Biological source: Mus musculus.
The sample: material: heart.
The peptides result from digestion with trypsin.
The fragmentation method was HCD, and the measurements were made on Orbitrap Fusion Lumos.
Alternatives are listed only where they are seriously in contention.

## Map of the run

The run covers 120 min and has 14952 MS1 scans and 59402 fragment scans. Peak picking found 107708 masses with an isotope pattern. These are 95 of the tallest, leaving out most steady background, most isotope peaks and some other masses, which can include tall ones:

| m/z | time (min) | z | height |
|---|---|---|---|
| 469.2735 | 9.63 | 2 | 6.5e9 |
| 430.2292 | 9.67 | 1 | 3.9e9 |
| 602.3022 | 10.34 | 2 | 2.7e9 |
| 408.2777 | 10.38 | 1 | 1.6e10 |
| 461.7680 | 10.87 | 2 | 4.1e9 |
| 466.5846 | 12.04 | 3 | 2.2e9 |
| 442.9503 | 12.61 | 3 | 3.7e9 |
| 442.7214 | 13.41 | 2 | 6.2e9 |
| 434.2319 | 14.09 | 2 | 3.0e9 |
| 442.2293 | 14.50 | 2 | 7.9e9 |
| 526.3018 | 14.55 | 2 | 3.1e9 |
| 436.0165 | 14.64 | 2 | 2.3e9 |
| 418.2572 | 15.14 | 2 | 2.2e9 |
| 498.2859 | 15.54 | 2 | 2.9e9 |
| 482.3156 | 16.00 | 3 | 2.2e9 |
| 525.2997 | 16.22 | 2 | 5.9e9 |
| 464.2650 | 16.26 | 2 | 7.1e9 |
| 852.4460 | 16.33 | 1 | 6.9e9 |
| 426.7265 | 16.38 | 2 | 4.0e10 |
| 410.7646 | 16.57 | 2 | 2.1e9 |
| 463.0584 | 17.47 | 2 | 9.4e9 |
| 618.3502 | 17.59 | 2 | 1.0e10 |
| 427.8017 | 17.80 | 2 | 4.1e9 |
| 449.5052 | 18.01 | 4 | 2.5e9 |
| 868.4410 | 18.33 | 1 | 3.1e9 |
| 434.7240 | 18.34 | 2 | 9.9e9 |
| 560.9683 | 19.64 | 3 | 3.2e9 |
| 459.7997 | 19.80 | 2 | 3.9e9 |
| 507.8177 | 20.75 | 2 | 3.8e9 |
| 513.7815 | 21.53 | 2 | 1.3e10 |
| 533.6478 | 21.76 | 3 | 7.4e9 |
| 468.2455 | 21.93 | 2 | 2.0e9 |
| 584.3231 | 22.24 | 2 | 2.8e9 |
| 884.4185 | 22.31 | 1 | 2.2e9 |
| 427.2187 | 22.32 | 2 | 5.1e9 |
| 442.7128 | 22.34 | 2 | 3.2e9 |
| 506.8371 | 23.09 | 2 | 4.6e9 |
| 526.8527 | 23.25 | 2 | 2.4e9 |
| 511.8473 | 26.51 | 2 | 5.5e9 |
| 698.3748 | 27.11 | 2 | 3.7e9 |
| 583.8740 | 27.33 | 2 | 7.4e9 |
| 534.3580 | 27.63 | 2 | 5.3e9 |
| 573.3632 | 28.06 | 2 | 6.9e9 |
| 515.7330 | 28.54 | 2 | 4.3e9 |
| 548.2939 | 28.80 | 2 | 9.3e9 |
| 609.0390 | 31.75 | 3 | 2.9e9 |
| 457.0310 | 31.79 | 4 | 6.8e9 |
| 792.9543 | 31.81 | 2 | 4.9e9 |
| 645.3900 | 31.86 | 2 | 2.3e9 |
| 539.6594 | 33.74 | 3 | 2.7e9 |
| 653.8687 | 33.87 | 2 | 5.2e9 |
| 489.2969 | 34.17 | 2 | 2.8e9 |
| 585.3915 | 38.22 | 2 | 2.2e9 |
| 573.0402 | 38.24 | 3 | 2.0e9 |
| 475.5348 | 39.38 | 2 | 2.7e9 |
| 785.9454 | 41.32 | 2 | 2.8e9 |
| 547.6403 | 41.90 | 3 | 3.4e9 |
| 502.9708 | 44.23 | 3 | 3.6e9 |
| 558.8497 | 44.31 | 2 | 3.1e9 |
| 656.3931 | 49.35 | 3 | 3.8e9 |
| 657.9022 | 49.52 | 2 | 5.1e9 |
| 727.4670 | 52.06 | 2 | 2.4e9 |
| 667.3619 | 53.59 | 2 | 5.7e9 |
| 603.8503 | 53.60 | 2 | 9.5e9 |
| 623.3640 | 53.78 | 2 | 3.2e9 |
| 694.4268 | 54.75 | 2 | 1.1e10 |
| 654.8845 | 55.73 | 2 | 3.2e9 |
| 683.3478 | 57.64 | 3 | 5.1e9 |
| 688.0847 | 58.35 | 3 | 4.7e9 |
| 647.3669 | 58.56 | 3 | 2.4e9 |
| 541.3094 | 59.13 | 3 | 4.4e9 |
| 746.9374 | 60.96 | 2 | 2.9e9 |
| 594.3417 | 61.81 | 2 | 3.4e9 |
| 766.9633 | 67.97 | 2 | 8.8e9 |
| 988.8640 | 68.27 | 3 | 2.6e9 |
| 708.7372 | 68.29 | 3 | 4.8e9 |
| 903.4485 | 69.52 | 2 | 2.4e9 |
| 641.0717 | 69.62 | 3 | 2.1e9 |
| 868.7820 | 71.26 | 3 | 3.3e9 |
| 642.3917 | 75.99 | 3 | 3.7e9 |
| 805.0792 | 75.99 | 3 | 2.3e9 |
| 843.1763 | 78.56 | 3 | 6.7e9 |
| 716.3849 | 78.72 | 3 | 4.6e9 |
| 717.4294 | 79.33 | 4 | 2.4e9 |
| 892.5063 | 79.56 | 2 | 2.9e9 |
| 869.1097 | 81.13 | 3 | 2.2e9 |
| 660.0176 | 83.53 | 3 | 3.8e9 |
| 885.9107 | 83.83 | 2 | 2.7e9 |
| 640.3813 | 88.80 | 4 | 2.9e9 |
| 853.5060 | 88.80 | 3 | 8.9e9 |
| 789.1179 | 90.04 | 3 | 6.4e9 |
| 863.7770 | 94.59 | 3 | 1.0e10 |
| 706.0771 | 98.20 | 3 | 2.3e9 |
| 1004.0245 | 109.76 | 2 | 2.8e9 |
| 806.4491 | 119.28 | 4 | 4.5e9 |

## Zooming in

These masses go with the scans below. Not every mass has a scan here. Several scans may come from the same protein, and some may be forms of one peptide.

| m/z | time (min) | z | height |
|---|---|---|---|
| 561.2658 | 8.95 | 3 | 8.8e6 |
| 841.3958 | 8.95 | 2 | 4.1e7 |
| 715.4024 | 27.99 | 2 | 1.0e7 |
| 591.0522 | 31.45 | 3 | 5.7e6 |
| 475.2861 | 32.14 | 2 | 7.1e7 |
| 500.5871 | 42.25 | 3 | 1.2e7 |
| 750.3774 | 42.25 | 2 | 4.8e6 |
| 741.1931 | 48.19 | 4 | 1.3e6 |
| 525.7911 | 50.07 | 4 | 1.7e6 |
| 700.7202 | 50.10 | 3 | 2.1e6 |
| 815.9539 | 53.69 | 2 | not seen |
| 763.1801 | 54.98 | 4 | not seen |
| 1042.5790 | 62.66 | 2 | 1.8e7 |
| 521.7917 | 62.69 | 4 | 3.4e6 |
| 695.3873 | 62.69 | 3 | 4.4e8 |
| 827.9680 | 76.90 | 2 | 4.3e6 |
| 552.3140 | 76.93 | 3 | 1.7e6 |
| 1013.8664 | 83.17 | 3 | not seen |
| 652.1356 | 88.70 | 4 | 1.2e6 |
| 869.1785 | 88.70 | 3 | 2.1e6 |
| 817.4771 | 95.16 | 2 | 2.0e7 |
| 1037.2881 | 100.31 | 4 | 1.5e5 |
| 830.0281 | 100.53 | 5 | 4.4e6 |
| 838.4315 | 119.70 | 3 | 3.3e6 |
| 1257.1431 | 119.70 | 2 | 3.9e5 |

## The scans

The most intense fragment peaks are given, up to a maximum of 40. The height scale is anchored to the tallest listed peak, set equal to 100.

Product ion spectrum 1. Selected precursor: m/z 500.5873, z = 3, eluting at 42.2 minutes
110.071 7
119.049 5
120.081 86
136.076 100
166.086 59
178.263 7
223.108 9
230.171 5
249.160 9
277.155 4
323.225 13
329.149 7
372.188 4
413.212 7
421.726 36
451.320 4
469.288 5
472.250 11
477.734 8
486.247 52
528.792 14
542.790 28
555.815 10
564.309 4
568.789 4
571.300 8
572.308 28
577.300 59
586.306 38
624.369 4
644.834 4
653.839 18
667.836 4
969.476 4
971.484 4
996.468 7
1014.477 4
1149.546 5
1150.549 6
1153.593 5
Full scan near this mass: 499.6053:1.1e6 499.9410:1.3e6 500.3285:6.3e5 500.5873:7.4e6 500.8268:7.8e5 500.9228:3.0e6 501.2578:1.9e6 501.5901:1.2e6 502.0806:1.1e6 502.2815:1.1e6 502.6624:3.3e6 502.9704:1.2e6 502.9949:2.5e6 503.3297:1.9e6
Ranked matches:
* (tmtpro)-ERHDELSYF | secure
Protein: Cystatin-B (Cstb, Q62426)
Marked peaks: 110.071 = H immonium, 120.081 = F immonium, 136.076 = Y immonium, 166.086 = y1, 329.149 = y2, 413.212 = b4-NH3²⁺, 421.726 = b4²⁺, 477.734 = b5-NH3²⁺, 486.247 = b5²⁺, 542.790 = b6²⁺, 577.300 = b7-H2O²⁺, 586.306 = b7²⁺, 667.836 = b8²⁺, 971.484 = b5, 1153.593 = b7-H2O

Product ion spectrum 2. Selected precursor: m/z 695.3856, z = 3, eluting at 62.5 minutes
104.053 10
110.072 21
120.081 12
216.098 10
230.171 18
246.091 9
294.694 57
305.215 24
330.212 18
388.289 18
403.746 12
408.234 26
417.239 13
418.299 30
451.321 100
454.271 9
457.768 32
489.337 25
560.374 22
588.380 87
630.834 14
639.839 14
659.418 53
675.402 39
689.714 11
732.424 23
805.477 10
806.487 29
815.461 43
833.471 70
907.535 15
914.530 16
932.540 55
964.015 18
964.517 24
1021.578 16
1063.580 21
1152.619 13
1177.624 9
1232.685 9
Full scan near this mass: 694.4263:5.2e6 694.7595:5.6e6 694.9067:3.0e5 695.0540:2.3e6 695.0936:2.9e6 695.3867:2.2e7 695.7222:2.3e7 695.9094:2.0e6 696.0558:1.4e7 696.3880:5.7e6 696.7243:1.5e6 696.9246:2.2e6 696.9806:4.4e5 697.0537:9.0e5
Ranked matches:
* (tmtpro)-LAADGTVMNTFAHK(tmtpro) | secure
Protein: Heat shock protein beta-7 (Hspb7, P35385)
Marked peaks: 104.053 = M immonium, 110.072 = H immonium, 120.081 = F immonium, 216.098 = int NT, 246.091 = int MN, 294.694 = y2²⁺, 305.215 = intact tag, 330.212 = y3²⁺, 403.746 = y4²⁺, 418.299 = b1, 451.321 = y1, 454.271 = y5²⁺, 489.337 = b2, 560.374 = b3, 588.380 = y2, 659.418 = y3, 675.402 = b4, 689.714 = precursor-NH3³⁺, 732.424 = b5, 805.477 = a6, 806.487 = y4, 815.461 = b6-H2O, 833.471 = b6, 907.535 = y5, 914.530 = b7-H2O, 932.540 = b7, 1021.578 = y6, 1063.580 = b8, 1152.619 = y7, 1177.624 = b9

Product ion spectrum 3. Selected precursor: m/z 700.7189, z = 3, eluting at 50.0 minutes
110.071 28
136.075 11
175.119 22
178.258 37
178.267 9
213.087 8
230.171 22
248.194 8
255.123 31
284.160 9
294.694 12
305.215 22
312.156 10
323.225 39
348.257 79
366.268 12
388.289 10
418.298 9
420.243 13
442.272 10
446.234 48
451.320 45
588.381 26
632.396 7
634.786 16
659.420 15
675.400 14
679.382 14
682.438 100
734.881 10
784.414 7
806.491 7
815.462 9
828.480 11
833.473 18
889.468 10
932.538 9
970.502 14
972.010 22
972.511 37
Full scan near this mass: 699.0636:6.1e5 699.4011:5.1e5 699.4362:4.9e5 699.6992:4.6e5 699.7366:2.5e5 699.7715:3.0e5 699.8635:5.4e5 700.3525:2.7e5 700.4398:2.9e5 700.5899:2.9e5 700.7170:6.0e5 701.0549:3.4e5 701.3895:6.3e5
Compared with scan 2, the neutral mass is about 16.00 Da heavier. The peaks in common include that scan's b4, b6, b7, y1, y2, y2²⁺, y3 and y4.
Ranked matches:
* (tmtpro)-LAADGTVM(ox)NTFAHK(tmtpro) | secure
Protein: Heat shock protein beta-7 (Hspb7, P35385)
Marked peaks: 110.071 = H immonium, 294.694 = y2²⁺, 305.215 = intact tag, 418.298 = b1, 451.320 = y1, 588.381 = y2, 659.420 = y3, 675.400 = b4, 679.382 = precursor-CH4SO³⁺, 806.491 = y4, 815.462 = b6-H2O, 833.473 = b6, 932.538 = b7

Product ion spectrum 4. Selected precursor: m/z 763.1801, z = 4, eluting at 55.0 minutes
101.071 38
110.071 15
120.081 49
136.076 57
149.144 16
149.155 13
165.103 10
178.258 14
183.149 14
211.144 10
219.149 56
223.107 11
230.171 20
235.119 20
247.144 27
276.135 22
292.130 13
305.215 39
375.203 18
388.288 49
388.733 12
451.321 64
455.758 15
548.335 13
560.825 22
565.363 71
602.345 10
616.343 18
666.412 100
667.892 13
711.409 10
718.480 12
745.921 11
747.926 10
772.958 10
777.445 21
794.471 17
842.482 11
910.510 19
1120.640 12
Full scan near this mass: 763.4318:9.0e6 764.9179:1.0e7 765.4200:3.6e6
Ranked matches:
* VFQPLPHENK(tmtpro)PLTLSSYQTNK(tmtpro) | probable
Protein: Cystatin-B (Cstb, Q62426)
Marked peaks: 101.071 = Q immonium, 110.071 = H immonium, 120.081 = F immonium, 136.076 = Y immonium, 183.149 = int PL-CO, 211.144 = int PL, 219.149 = a2, 235.119 = int PH, 247.144 = b2, 276.135 = int FQ, 292.130 = int YQ, 305.215 = intact tag, 375.203 = b3, 388.733 = y4-H2O²⁺, 451.321 = y1, 548.335 = y2-NH3, 565.363 = y2, 666.412 = y3, 747.926 = b10²⁺, 777.445 = y4-NH3, 794.471 = y4, 910.510 = int PHENK(tmtpro)

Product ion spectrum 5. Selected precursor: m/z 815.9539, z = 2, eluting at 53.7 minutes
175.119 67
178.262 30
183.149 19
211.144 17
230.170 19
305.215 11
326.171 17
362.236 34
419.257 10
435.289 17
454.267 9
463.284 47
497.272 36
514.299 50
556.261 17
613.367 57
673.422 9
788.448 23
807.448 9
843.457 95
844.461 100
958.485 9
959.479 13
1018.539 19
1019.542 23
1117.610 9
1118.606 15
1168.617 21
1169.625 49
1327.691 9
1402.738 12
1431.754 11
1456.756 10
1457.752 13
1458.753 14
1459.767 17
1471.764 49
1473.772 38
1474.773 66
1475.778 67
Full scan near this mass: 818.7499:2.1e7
Ranked matches:
* (tmtpro)-GTPLDTEVPLER | secure
Protein: Pyruvate carboxylase, mitochondrial (Pc, Q05920)
Marked peaks: 175.119 = y1, 183.149 = int PL-CO, 211.144 = int PL, 305.215 = intact tag, 326.171 = int PLD, 362.236 = b1, 435.289 = a2, 463.284 = b2, 497.272 = y4-NH3, 514.299 = y4, 556.261 = int PLDTE, 613.367 = y5, 673.422 = b4, 788.448 = b5, 807.448 = precursor-NH3²⁺, 843.457 = y7, 844.461 = y7 13C, 958.485 = y8, 1018.539 = b7, 1019.542 = b7 13C, 1117.610 = b8, 1168.617 = y10

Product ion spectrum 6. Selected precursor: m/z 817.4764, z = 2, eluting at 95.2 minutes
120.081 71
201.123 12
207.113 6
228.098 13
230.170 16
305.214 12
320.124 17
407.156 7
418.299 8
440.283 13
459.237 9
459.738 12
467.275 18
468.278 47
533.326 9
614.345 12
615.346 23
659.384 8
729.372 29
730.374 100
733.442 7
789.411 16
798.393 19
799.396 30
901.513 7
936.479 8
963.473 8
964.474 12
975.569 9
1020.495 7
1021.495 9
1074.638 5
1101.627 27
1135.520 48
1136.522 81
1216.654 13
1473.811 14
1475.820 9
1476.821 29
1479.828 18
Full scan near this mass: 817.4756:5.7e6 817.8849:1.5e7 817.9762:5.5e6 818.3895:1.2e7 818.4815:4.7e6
Ranked matches:
* (tmtpro)-IDSILEVVQTGR | probable
Protein: Protein PALS2 (Pals2, Q9JLB0)
Marked peaks: 305.214 = intact tag, 418.299 = b1, 533.326 = b2, 659.384 = y6, 733.442 = b4, 901.513 = y8, 975.569 = b6, 1074.638 = b7, 1101.627 = y10, 1216.654 = y11

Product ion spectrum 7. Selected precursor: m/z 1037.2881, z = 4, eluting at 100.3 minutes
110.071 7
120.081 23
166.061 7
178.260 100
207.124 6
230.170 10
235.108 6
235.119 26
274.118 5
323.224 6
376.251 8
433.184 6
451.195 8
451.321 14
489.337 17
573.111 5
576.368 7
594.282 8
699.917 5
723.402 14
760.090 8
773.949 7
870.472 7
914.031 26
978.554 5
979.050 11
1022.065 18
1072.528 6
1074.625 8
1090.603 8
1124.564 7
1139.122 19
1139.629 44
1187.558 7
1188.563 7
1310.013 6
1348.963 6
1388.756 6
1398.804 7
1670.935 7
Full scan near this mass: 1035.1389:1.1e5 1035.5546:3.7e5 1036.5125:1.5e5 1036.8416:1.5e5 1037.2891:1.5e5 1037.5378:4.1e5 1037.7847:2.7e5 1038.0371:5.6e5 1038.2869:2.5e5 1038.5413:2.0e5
Ranked matches:
* (tmtpro)-ALSM(ox)FSDDFGSFMLPHSEPLAFPARPGGQGNIK(tmtpro) | probable
Protein: Heat shock protein beta-7 (Hspb7, P35385)
Marked peaks: 110.071 = H immonium, 120.081 = F immonium, 207.124 = int PH-CO, 235.108 = int FS, 235.119 = int PH, 376.251 = b1, 451.195 = int PHSE, 451.321 = y1, 489.337 = b2, 576.368 = b3, 699.917 = y11²⁺, 723.402 = b4, 870.472 = b5, 914.031 = y15²⁺, 978.554 = y16²⁺, 979.050 = y16²⁺ 13C, 1022.065 = y17²⁺, 1072.528 = b7, 1074.625 = y8, 1090.603 = y18²⁺, 1139.122 = y19²⁺, 1139.629 = y19²⁺ 13C, 1187.558 = b8, 1188.563 = b8 13C, 1398.804 = y11

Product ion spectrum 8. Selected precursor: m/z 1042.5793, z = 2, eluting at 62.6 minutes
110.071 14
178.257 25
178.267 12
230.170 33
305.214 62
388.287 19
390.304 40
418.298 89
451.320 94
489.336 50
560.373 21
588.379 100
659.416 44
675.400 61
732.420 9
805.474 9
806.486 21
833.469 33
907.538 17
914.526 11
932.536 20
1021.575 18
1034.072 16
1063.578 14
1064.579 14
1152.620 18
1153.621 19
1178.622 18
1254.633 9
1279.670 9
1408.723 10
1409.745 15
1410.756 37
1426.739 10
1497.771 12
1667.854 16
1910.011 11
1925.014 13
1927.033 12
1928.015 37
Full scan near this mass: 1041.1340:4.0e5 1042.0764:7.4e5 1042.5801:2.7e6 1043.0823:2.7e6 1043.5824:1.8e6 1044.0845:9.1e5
The same neutral mass as scan 2, at another charge and at about the same time. Shared peaks include that scan's b8, y1, y2, y3, y4, y5, y6 and y7.
Ranked matches:
* (tmtpro)-LAADGTVMNTFAHK(tmtpro) | secure
Protein: Heat shock protein beta-7 (Hspb7, P35385)
Marked peaks: 110.071 = H immonium, 305.214 = intact tag, 390.304 = a1, 418.298 = b1, 451.320 = y1, 489.336 = b2, 560.373 = b3, 588.379 = y2, 659.416 = y3, 675.400 = b4, 732.420 = b5, 805.474 = a6, 806.486 = y4, 833.469 = b6, 907.538 = y5, 914.526 = b7-H2O, 932.536 = b7, 1021.575 = y6, 1034.072 = precursor-NH3²⁺, 1063.578 = b8, 1064.579 = b8 13C, 1152.620 = y7, 1153.621 = y7 13C, 1408.723 = b11-NH3, 1409.745 = y10

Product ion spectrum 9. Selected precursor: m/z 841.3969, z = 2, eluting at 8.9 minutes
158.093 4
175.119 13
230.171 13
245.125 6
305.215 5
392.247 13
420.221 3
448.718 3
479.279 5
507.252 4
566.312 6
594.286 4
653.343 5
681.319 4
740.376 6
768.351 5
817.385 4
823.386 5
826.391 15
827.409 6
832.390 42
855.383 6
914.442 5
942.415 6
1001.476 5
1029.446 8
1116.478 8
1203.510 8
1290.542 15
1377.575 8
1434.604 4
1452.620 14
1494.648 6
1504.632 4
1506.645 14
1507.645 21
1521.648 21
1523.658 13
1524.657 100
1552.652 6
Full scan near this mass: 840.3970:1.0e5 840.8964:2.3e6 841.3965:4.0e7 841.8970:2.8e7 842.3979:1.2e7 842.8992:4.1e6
Ranked matches:
* (tmtpro)-SSSSSSSSSSSSASR | secure
Protein: Heat shock protein beta-7 (Hspb7, P35385)
Marked peaks: 158.093 = y1-NH3, 175.119 = y1, 245.125 = y2-NH3, 305.215 = intact tag, 392.247 = b1, 420.221 = y4, 479.279 = b2, 507.252 = y5, 566.312 = b3, 594.286 = y6, 653.343 = b4, 681.319 = y7, 740.376 = b5, 768.351 = y8, 827.409 = b6, 832.390 = precursor-H2O²⁺, 855.383 = y9, 914.442 = b7, 942.415 = y10, 1001.476 = b8, 1029.446 = y11, 1116.478 = y12, 1203.510 = y13, 1290.542 = y14

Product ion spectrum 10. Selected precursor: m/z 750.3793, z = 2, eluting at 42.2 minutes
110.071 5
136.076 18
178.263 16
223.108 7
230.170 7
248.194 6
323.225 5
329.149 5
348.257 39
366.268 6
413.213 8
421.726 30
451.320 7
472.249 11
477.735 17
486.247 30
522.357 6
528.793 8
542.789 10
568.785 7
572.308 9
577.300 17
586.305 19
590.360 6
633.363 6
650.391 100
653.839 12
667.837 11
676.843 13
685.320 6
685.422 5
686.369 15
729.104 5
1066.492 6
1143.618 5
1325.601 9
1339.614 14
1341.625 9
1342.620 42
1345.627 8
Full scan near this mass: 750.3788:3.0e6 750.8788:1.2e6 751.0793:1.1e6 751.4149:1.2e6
Same neutral mass as scan 1, at another charge and at about the same time. Shared peaks include that scan's b4²⁺, b5²⁺, b6²⁺, b7²⁺, b8²⁺ and y2.
Ranked matches:
* (tmtpro)-ERHDELSYF | secure
Protein: Cystatin-B (Cstb, Q62426)
Marked peaks: 110.071 = H immonium, 136.076 = Y immonium, 329.149 = y2, 413.213 = b4-NH3²⁺, 421.726 = b4²⁺, 477.735 = b5-NH3²⁺, 486.247 = b5²⁺, 542.789 = b6²⁺, 577.300 = b7-H2O²⁺, 586.305 = b7²⁺, 590.360 = b2, 667.837 = b8²⁺, 1066.492 = y8

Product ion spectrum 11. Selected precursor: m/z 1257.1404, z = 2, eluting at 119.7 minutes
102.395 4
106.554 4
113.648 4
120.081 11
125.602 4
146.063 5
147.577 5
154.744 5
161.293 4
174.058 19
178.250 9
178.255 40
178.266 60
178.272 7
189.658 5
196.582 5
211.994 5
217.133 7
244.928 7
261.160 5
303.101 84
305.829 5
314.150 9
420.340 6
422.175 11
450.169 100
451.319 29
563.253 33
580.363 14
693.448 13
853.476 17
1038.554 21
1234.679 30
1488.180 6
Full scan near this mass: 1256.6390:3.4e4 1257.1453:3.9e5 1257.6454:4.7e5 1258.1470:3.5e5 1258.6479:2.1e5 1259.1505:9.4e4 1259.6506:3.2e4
Ranked matches:
* (ac)-MEFLLGNPFSTPVGQC(cam)LEK(tmtpro) | secure
Protein: TOM1-like protein 2 (Tom1l2, Q5SRX1)
Marked peaks: 120.081 = F immonium, 146.063 = a1, 174.058 = b1, 261.160 = int FL, 303.101 = b2, 422.175 = a3, 450.169 = b3, 451.319 = y1, 563.253 = b4, 580.363 = y2, 693.448 = y3, 853.476 = y4, 1038.554 = y6, 1234.679 = y8

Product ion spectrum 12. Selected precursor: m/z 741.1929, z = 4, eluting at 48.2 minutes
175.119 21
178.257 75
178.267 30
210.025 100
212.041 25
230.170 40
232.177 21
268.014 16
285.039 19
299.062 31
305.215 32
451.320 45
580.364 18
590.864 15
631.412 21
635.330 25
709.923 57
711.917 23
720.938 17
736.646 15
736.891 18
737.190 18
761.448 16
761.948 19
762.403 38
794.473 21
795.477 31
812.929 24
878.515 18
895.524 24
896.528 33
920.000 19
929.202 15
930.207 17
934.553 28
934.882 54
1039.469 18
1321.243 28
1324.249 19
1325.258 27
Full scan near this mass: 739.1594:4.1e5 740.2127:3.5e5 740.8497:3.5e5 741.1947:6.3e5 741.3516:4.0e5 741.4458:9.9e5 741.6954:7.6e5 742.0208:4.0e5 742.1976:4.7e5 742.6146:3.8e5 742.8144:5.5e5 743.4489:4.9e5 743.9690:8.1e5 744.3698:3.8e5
Ranked matches:
* (tmtpro)-SQDK(tmtpro)LNQVSNNIK(tmtpro)EK(tmtpro) | probable
Protein: Very-long-chain 3-oxoacyl-CoA reductase (Hsd17b12, O70503)
Marked peaks: 305.215 = intact tag, 451.320 = y1, 580.364 = y2, 590.864 = b5²⁺, 635.330 = b3, 711.917 = b7²⁺, 720.938 = y7²⁺, 761.448 = b8²⁺, 761.948 = b8²⁺ 13C

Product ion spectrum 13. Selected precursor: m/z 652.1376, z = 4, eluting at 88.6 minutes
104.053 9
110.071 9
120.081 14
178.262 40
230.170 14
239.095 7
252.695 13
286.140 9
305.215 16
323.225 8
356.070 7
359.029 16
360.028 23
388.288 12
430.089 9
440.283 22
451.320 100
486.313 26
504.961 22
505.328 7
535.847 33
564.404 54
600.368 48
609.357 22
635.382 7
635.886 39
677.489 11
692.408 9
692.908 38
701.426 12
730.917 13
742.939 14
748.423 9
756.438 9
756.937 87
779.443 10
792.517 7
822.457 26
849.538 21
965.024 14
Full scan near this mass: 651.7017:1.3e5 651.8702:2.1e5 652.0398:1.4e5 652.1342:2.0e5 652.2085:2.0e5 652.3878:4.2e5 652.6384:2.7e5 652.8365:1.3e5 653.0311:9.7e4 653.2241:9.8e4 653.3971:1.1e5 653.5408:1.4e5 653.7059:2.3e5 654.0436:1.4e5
Ranked matches:
* (tmtpro)-K(tmtpro)AYVEANQMLGDLIK(tmtpro) | secure
Protein: Pyruvate carboxylase, mitochondrial (Pc, Q05920)
Marked peaks: 104.053 = M immonium, 286.140 = int LGD, 305.215 = intact tag, 451.320 = y1, 486.313 = b3²⁺, 535.847 = b4²⁺, 564.404 = y2, 600.368 = b5²⁺, 635.886 = b6²⁺, 677.489 = y3, 692.908 = b7²⁺, 748.423 = b8-NH3²⁺, 756.937 = b8²⁺, 792.517 = y4, 822.457 = b9²⁺, 849.538 = y5, 965.024 = b12²⁺

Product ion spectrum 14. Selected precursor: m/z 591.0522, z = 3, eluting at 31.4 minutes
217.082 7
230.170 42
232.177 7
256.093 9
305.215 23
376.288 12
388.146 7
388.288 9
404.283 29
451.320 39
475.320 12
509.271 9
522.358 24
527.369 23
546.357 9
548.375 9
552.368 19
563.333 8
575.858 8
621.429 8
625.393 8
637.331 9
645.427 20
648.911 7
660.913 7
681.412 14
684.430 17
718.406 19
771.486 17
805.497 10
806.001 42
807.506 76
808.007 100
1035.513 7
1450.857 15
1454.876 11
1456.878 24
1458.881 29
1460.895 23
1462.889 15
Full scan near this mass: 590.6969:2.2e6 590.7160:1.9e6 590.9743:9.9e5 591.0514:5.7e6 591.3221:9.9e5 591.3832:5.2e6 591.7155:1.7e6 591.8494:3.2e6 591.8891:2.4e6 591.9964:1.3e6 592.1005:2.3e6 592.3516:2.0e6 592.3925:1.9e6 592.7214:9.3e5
Ranked matches:
* (tmtpro)-VAAGDK(tmtpro)VAK(tmtpro) | probable
Protein: Pyruvate carboxylase, mitochondrial (Pc, Q05920)
Marked peaks: 305.215 = intact tag, 376.288 = a1, 404.283 = b1, 451.320 = y1, 475.320 = b2, 522.358 = y2, 527.369 = y4²⁺, 546.357 = b3, 575.858 = b6²⁺, 621.429 = y3, 625.393 = b7²⁺, 648.911 = y7²⁺, 660.913 = b8²⁺, 684.430 = y8²⁺, 718.406 = b5

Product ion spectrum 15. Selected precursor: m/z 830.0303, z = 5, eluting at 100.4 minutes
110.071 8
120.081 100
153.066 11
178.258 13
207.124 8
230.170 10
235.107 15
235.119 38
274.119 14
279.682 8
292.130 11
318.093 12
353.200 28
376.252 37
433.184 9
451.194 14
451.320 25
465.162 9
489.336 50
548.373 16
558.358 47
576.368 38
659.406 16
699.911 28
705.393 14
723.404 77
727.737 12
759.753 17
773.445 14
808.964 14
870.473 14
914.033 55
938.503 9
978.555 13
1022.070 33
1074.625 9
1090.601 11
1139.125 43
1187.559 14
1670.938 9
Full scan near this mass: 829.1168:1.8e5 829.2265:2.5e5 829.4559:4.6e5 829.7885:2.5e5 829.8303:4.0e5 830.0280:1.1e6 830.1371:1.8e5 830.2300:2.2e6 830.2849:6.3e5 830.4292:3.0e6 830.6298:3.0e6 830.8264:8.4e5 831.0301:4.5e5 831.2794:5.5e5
The same neutral mass as scan 7, at another charge and at about the same time. Recurring here: that scan's y1, y8, y11²⁺, y15²⁺, y16²⁺, y17²⁺, y18²⁺ and y19²⁺.
Ranked matches:
* (tmtpro)-ALSM(ox)FSDDFGSFMLPHSEPLAFPARPGGQGNIK(tmtpro) | secure
Protein: Heat shock protein beta-7 (Hspb7, P35385)
Marked peaks: 110.071 = H immonium, 120.081 = F immonium, 207.124 = int PH-CO, 235.107 = int FS, 235.119 = int PH, 274.119 = int FGS-H2O, 292.130 = int FGS, 318.093 = int SDD, 376.252 = b1, 451.194 = int PHSE, 451.320 = y1, 465.162 = int FSDD, 489.336 = b2, 548.373 = a3, 558.358 = b3-H2O, 576.368 = b3, 659.406 = b4-CH4SO, 699.911 = y11²⁺, 705.393 = b4-H2O, 723.404 = b4, 759.753 = y19³⁺, 773.445 = y12²⁺, 808.964 = y13²⁺, 870.473 = b5, 914.033 = y15²⁺, 978.555 = y16²⁺, 1022.070 = y17²⁺, 1074.625 = y8, 1090.601 = y18²⁺, 1139.125 = y19²⁺, 1187.559 = b8

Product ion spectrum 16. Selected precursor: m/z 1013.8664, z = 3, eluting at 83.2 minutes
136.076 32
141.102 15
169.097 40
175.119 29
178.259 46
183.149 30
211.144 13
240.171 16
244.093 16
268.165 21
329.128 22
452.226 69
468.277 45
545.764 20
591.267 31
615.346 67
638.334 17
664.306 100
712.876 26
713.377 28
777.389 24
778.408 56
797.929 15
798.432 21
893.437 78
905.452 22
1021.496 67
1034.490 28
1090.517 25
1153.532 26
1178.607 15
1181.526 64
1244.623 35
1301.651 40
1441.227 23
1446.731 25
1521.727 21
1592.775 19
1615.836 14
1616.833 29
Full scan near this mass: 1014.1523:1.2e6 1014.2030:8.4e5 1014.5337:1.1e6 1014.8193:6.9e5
Ranked matches:
* (tmtpro)-GPP(ox)GRP(ox)GLP(ox)GADGLP(ox)GPP(ox)GTMLMLPFR | outside chance
Protein: Collagen alpha-1(V) chain (Col5a1, O88207) (or a close relative), if the peptide is right
Marked peaks: 175.119 = y1, 638.334 = y11²⁺, 712.876 = b12²⁺, 713.377 = b12²⁺ 13C, 797.929 = b14²⁺, 798.432 = b14²⁺ 13C, 1178.607 = y10, 1615.836 = y15

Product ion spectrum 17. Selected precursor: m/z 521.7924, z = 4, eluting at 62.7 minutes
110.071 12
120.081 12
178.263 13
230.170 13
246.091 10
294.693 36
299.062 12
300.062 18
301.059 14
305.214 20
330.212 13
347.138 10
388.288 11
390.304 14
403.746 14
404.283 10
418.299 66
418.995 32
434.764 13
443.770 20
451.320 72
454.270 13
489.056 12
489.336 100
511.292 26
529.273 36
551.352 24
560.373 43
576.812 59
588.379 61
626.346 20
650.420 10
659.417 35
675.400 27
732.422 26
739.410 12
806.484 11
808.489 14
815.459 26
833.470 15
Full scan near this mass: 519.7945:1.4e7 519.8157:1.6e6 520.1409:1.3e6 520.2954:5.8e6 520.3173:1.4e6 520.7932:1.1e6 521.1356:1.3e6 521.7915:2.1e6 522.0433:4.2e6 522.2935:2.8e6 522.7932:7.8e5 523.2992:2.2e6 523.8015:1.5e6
Same neutral mass as scan 8, in a different charge state and at about the same time. The peaks in common include scan 8's b3, b4, b5, b6, y1, y2, y3 and y4.
Ranked matches:
* (tmtpro)-LAADGTVMNTFAHK(tmtpro) | secure
Protein: Heat shock protein beta-7 (Hspb7, P35385)
Marked peaks: 110.071 = H immonium, 120.081 = F immonium, 246.091 = int MN, 294.693 = y2²⁺, 305.214 = intact tag, 330.212 = y3²⁺, 347.138 = int MNT, 390.304 = a1, 403.746 = y4²⁺, 418.299 = b1, 451.320 = y1, 454.270 = y5²⁺, 489.336 = b2, 511.292 = y6²⁺, 560.373 = b3, 576.812 = y7²⁺, 588.379 = y2, 626.346 = y8²⁺, 659.417 = y3, 675.400 = b4, 732.422 = b5, 806.484 = y4, 815.459 = b6-H2O, 833.470 = b6

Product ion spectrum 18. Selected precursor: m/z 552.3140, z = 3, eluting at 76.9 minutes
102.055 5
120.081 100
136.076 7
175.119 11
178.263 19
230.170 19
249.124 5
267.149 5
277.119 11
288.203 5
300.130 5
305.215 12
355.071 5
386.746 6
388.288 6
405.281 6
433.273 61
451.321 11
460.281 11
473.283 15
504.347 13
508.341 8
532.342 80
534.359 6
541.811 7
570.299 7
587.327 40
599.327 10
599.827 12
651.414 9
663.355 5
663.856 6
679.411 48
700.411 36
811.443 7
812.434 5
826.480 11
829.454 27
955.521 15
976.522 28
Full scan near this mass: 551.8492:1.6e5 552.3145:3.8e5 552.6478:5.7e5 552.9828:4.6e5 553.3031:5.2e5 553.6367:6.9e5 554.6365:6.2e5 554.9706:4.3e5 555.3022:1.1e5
Ranked matches:
* (tmtpro)-QVFFELNGQLR | secure
Protein: Pyruvate carboxylase, mitochondrial (Pc, Q05920)
Marked peaks: 102.055 = E immonium, 120.081 = F immonium, 175.119 = y1, 249.124 = int FE-CO, 277.119 = int FE, 288.203 = y2, 300.130 = int NGQ, 305.215 = intact tag, 405.281 = a1, 433.273 = b1, 473.283 = y4, 504.347 = a2, 532.342 = b2, 570.299 = y5-NH3, 587.327 = y5, 651.414 = a3, 679.411 = b3, 700.411 = y6, 811.443 = y7-H2O, 812.434 = y7-NH3, 826.480 = b4, 829.454 = y7, 955.521 = b5, 976.522 = y8

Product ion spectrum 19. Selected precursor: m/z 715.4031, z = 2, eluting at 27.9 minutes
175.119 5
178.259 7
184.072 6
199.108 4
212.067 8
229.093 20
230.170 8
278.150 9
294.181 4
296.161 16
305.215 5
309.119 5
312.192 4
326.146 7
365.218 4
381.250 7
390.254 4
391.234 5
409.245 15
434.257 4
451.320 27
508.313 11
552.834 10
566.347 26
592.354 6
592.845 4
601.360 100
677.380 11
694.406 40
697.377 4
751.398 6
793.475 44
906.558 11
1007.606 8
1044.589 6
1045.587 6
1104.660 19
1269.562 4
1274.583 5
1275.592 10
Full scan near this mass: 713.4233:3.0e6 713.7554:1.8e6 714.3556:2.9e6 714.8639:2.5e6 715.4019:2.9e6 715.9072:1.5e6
Ranked matches:
* NNPPTIVQDK(tmtpro) | secure
Protein: TOM1-like protein 2 (Tom1l2, Q5SRX1)
Marked peaks: 199.108 = int PT, 212.067 = b2-NH3, 229.093 = b2, 278.150 = int PPT-H2O, 294.181 = int PTI-H2O, 296.161 = int PPT, 305.215 = intact tag, 309.119 = b3-NH3, 312.192 = int PTI, 326.146 = b3, 409.245 = int PPTI, 451.320 = y1, 508.313 = int PPTIV, 552.834 = y7²⁺, 566.347 = y2, 592.354 = y8-H2O²⁺, 592.845 = y8-NH3²⁺, 601.360 = y8²⁺, 677.380 = y3-NH3, 694.406 = y3, 793.475 = y4, 906.558 = y5, 1007.606 = y6, 1104.660 = y7

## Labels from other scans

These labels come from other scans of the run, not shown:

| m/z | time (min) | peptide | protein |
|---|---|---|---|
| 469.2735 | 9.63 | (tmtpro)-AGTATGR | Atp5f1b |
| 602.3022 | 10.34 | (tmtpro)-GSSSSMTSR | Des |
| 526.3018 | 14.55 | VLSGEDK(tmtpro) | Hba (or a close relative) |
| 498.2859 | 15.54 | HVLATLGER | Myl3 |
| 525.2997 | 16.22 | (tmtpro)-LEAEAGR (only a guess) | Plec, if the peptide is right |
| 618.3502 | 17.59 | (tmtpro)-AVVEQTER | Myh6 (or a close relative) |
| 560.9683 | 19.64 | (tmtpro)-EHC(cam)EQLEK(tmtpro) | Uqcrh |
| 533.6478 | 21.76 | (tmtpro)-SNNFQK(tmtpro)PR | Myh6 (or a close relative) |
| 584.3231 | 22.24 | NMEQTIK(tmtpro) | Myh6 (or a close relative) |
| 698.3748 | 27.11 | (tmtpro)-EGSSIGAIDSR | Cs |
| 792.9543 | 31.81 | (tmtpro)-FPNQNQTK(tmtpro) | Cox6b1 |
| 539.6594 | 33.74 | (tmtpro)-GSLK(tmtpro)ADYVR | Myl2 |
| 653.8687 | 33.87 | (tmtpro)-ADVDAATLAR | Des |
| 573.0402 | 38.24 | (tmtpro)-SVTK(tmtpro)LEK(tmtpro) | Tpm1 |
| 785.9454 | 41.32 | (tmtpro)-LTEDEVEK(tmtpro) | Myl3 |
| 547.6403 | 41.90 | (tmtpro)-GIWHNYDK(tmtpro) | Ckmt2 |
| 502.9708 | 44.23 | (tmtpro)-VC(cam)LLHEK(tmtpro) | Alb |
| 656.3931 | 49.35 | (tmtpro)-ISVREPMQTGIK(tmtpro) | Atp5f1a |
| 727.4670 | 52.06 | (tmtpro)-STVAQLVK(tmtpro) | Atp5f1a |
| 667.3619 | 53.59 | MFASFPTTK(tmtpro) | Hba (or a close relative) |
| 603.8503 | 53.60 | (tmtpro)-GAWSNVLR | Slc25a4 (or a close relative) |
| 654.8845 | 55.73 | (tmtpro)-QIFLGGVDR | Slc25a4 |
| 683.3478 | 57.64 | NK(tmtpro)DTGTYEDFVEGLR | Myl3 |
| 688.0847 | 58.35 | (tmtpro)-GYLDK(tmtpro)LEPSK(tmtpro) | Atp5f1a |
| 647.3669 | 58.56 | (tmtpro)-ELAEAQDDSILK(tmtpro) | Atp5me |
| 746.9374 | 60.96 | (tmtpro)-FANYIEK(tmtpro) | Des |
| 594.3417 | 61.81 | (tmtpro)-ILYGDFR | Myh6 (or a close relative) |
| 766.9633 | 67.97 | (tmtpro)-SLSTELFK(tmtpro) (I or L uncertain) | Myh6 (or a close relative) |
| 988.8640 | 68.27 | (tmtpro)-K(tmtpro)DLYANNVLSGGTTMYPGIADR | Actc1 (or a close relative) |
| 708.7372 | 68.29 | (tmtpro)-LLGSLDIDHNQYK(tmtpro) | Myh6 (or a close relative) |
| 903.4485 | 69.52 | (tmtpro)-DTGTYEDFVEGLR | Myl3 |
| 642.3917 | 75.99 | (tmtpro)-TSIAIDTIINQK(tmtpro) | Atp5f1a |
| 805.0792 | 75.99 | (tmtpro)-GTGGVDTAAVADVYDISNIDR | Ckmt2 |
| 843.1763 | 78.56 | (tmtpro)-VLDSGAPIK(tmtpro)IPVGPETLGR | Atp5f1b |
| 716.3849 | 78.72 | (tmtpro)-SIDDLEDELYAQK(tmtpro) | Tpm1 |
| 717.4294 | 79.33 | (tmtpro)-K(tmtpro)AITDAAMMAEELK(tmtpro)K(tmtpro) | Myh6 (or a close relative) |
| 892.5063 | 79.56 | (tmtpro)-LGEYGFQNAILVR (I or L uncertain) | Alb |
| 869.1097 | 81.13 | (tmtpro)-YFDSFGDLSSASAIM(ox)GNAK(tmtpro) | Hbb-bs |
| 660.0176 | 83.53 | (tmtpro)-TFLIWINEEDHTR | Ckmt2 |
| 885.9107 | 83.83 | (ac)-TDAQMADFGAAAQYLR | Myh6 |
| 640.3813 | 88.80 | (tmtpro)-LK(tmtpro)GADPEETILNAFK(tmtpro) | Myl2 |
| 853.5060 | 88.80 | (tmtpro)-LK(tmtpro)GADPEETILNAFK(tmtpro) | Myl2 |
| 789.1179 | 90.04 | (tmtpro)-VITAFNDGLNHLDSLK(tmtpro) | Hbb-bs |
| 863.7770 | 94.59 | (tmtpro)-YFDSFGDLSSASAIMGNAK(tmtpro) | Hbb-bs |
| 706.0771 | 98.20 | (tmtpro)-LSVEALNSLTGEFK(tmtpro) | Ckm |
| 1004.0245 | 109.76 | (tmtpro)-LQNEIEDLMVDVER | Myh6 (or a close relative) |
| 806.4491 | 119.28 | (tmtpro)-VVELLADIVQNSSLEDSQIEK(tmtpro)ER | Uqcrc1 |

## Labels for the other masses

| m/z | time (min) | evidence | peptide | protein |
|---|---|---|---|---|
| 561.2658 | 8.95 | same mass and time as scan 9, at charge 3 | (tmtpro)-SSSSSSSSSSSSASR | Hspb7 |
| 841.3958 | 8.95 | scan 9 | (tmtpro)-SSSSSSSSSSSSASR | Hspb7 |
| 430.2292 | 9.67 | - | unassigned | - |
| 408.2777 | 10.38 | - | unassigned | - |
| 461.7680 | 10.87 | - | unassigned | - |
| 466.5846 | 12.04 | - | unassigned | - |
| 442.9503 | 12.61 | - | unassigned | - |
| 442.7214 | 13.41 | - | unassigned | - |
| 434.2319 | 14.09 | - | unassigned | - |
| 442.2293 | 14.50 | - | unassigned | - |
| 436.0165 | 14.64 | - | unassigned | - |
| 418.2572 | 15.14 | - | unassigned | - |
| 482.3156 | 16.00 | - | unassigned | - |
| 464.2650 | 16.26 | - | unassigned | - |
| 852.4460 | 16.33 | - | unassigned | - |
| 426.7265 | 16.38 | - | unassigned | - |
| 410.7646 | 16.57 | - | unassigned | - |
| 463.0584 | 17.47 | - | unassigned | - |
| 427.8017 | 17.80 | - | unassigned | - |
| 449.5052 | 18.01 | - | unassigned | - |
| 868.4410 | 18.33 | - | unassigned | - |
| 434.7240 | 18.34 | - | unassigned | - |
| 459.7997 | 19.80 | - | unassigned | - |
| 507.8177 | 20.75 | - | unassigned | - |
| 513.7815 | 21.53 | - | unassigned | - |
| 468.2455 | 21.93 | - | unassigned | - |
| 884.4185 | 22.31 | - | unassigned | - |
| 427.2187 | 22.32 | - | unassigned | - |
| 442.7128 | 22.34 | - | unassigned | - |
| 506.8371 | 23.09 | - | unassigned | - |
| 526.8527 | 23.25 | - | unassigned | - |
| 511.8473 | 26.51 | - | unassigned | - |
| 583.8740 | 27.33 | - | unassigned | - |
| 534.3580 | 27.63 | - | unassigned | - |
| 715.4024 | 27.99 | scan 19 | NNPPTIVQDK(tmtpro) | Tom1l2 |
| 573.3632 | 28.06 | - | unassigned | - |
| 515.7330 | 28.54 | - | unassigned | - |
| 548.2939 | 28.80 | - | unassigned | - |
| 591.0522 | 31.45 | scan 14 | (tmtpro)-VAAGDK(tmtpro)VAK(tmtpro) | Pc |
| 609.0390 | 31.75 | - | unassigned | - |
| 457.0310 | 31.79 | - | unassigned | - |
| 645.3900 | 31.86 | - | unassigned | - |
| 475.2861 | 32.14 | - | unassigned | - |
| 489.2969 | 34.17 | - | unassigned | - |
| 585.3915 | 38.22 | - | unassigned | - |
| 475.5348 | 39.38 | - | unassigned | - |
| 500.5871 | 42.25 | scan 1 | (tmtpro)-ERHDELSYF | Cstb |
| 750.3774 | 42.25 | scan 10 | (tmtpro)-ERHDELSYF | Cstb |
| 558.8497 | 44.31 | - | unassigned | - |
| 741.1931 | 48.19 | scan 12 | (tmtpro)-SQDK(tmtpro)LNQVSNNIK(tmtpro)EK(tmtpro) | Hsd17b12 |
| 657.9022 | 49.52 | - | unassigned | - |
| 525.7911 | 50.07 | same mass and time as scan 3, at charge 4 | (tmtpro)-LAADGTVM(ox)NTFAHK(tmtpro) | Hspb7 |
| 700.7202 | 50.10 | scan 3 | (tmtpro)-LAADGTVM(ox)NTFAHK(tmtpro) | Hspb7 |
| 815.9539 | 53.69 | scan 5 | (tmtpro)-GTPLDTEVPLER | Pc |
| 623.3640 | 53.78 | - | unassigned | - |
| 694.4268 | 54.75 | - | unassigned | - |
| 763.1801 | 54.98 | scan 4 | VFQPLPHENK(tmtpro)PLTLSSYQTNK(tmtpro) | Cstb |
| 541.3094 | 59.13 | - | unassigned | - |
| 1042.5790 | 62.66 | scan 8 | (tmtpro)-LAADGTVMNTFAHK(tmtpro) | Hspb7 |
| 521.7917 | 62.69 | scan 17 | (tmtpro)-LAADGTVMNTFAHK(tmtpro) | Hspb7 |
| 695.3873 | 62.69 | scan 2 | (tmtpro)-LAADGTVMNTFAHK(tmtpro) | Hspb7 |
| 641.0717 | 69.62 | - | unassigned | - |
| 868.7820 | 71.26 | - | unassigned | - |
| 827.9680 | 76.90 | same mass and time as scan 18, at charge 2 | (tmtpro)-QVFFELNGQLR | Pc |
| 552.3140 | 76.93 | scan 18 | (tmtpro)-QVFFELNGQLR | Pc |
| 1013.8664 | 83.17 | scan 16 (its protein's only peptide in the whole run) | (tmtpro)-GPP(ox)GRP(ox)GLP(ox)GADGLP(ox)GPP(ox)GTMLMLPFR (only a guess) | Col5a1 (or a close relative), if the peptide is right (rests on one peptide) |
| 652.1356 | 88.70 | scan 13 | (tmtpro)-K(tmtpro)AYVEANQMLGDLIK(tmtpro) | Pc |
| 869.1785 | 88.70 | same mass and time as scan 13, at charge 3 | (tmtpro)-K(tmtpro)AYVEANQMLGDLIK(tmtpro) | Pc |
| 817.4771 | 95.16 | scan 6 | (tmtpro)-IDSILEVVQTGR | Pals2 |
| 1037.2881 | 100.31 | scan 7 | (tmtpro)-ALSM(ox)FSDDFGSFMLPHSEPLAFPARPGGQGNIK(tmtpro) | Hspb7 |
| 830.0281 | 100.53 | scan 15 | (tmtpro)-ALSM(ox)FSDDFGSFMLPHSEPLAFPARPGGQGNIK(tmtpro) | Hspb7 |
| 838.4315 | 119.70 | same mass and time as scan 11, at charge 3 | (ac)-MEFLLGNPFSTPVGQC(cam)LEK(tmtpro) | Tom1l2 |
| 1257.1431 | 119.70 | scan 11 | (ac)-MEFLLGNPFSTPVGQC(cam)LEK(tmtpro) | Tom1l2 |

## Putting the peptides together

- Scans 1, 4 and 10: 2 peptides of Cystatin-B (Cstb, Q62426). These scans cover residues 69-98 of its 98 residues.
- Scans 2, 3, 7, 8, 9, 15 and 17: 3 peptides of Heat shock protein beta-7 (Hspb7, P35385). These scans cover residues 17-31, 43-75 and 111-124 of its 169 residues.
- Scans 5, 13, 14 and 18: 4 peptides of Pyruvate carboxylase, mitochondrial (Pc, Q05920). These scans cover residues 819-830, 892-906, 1075-1085 and 1125-1133 of its 1178 residues.
- Scans 11 and 19: 2 peptides of TOM1-like protein 2 (Tom1l2, Q5SRX1). These scans cover residues 1-19 and 107-116 of its 507 residues.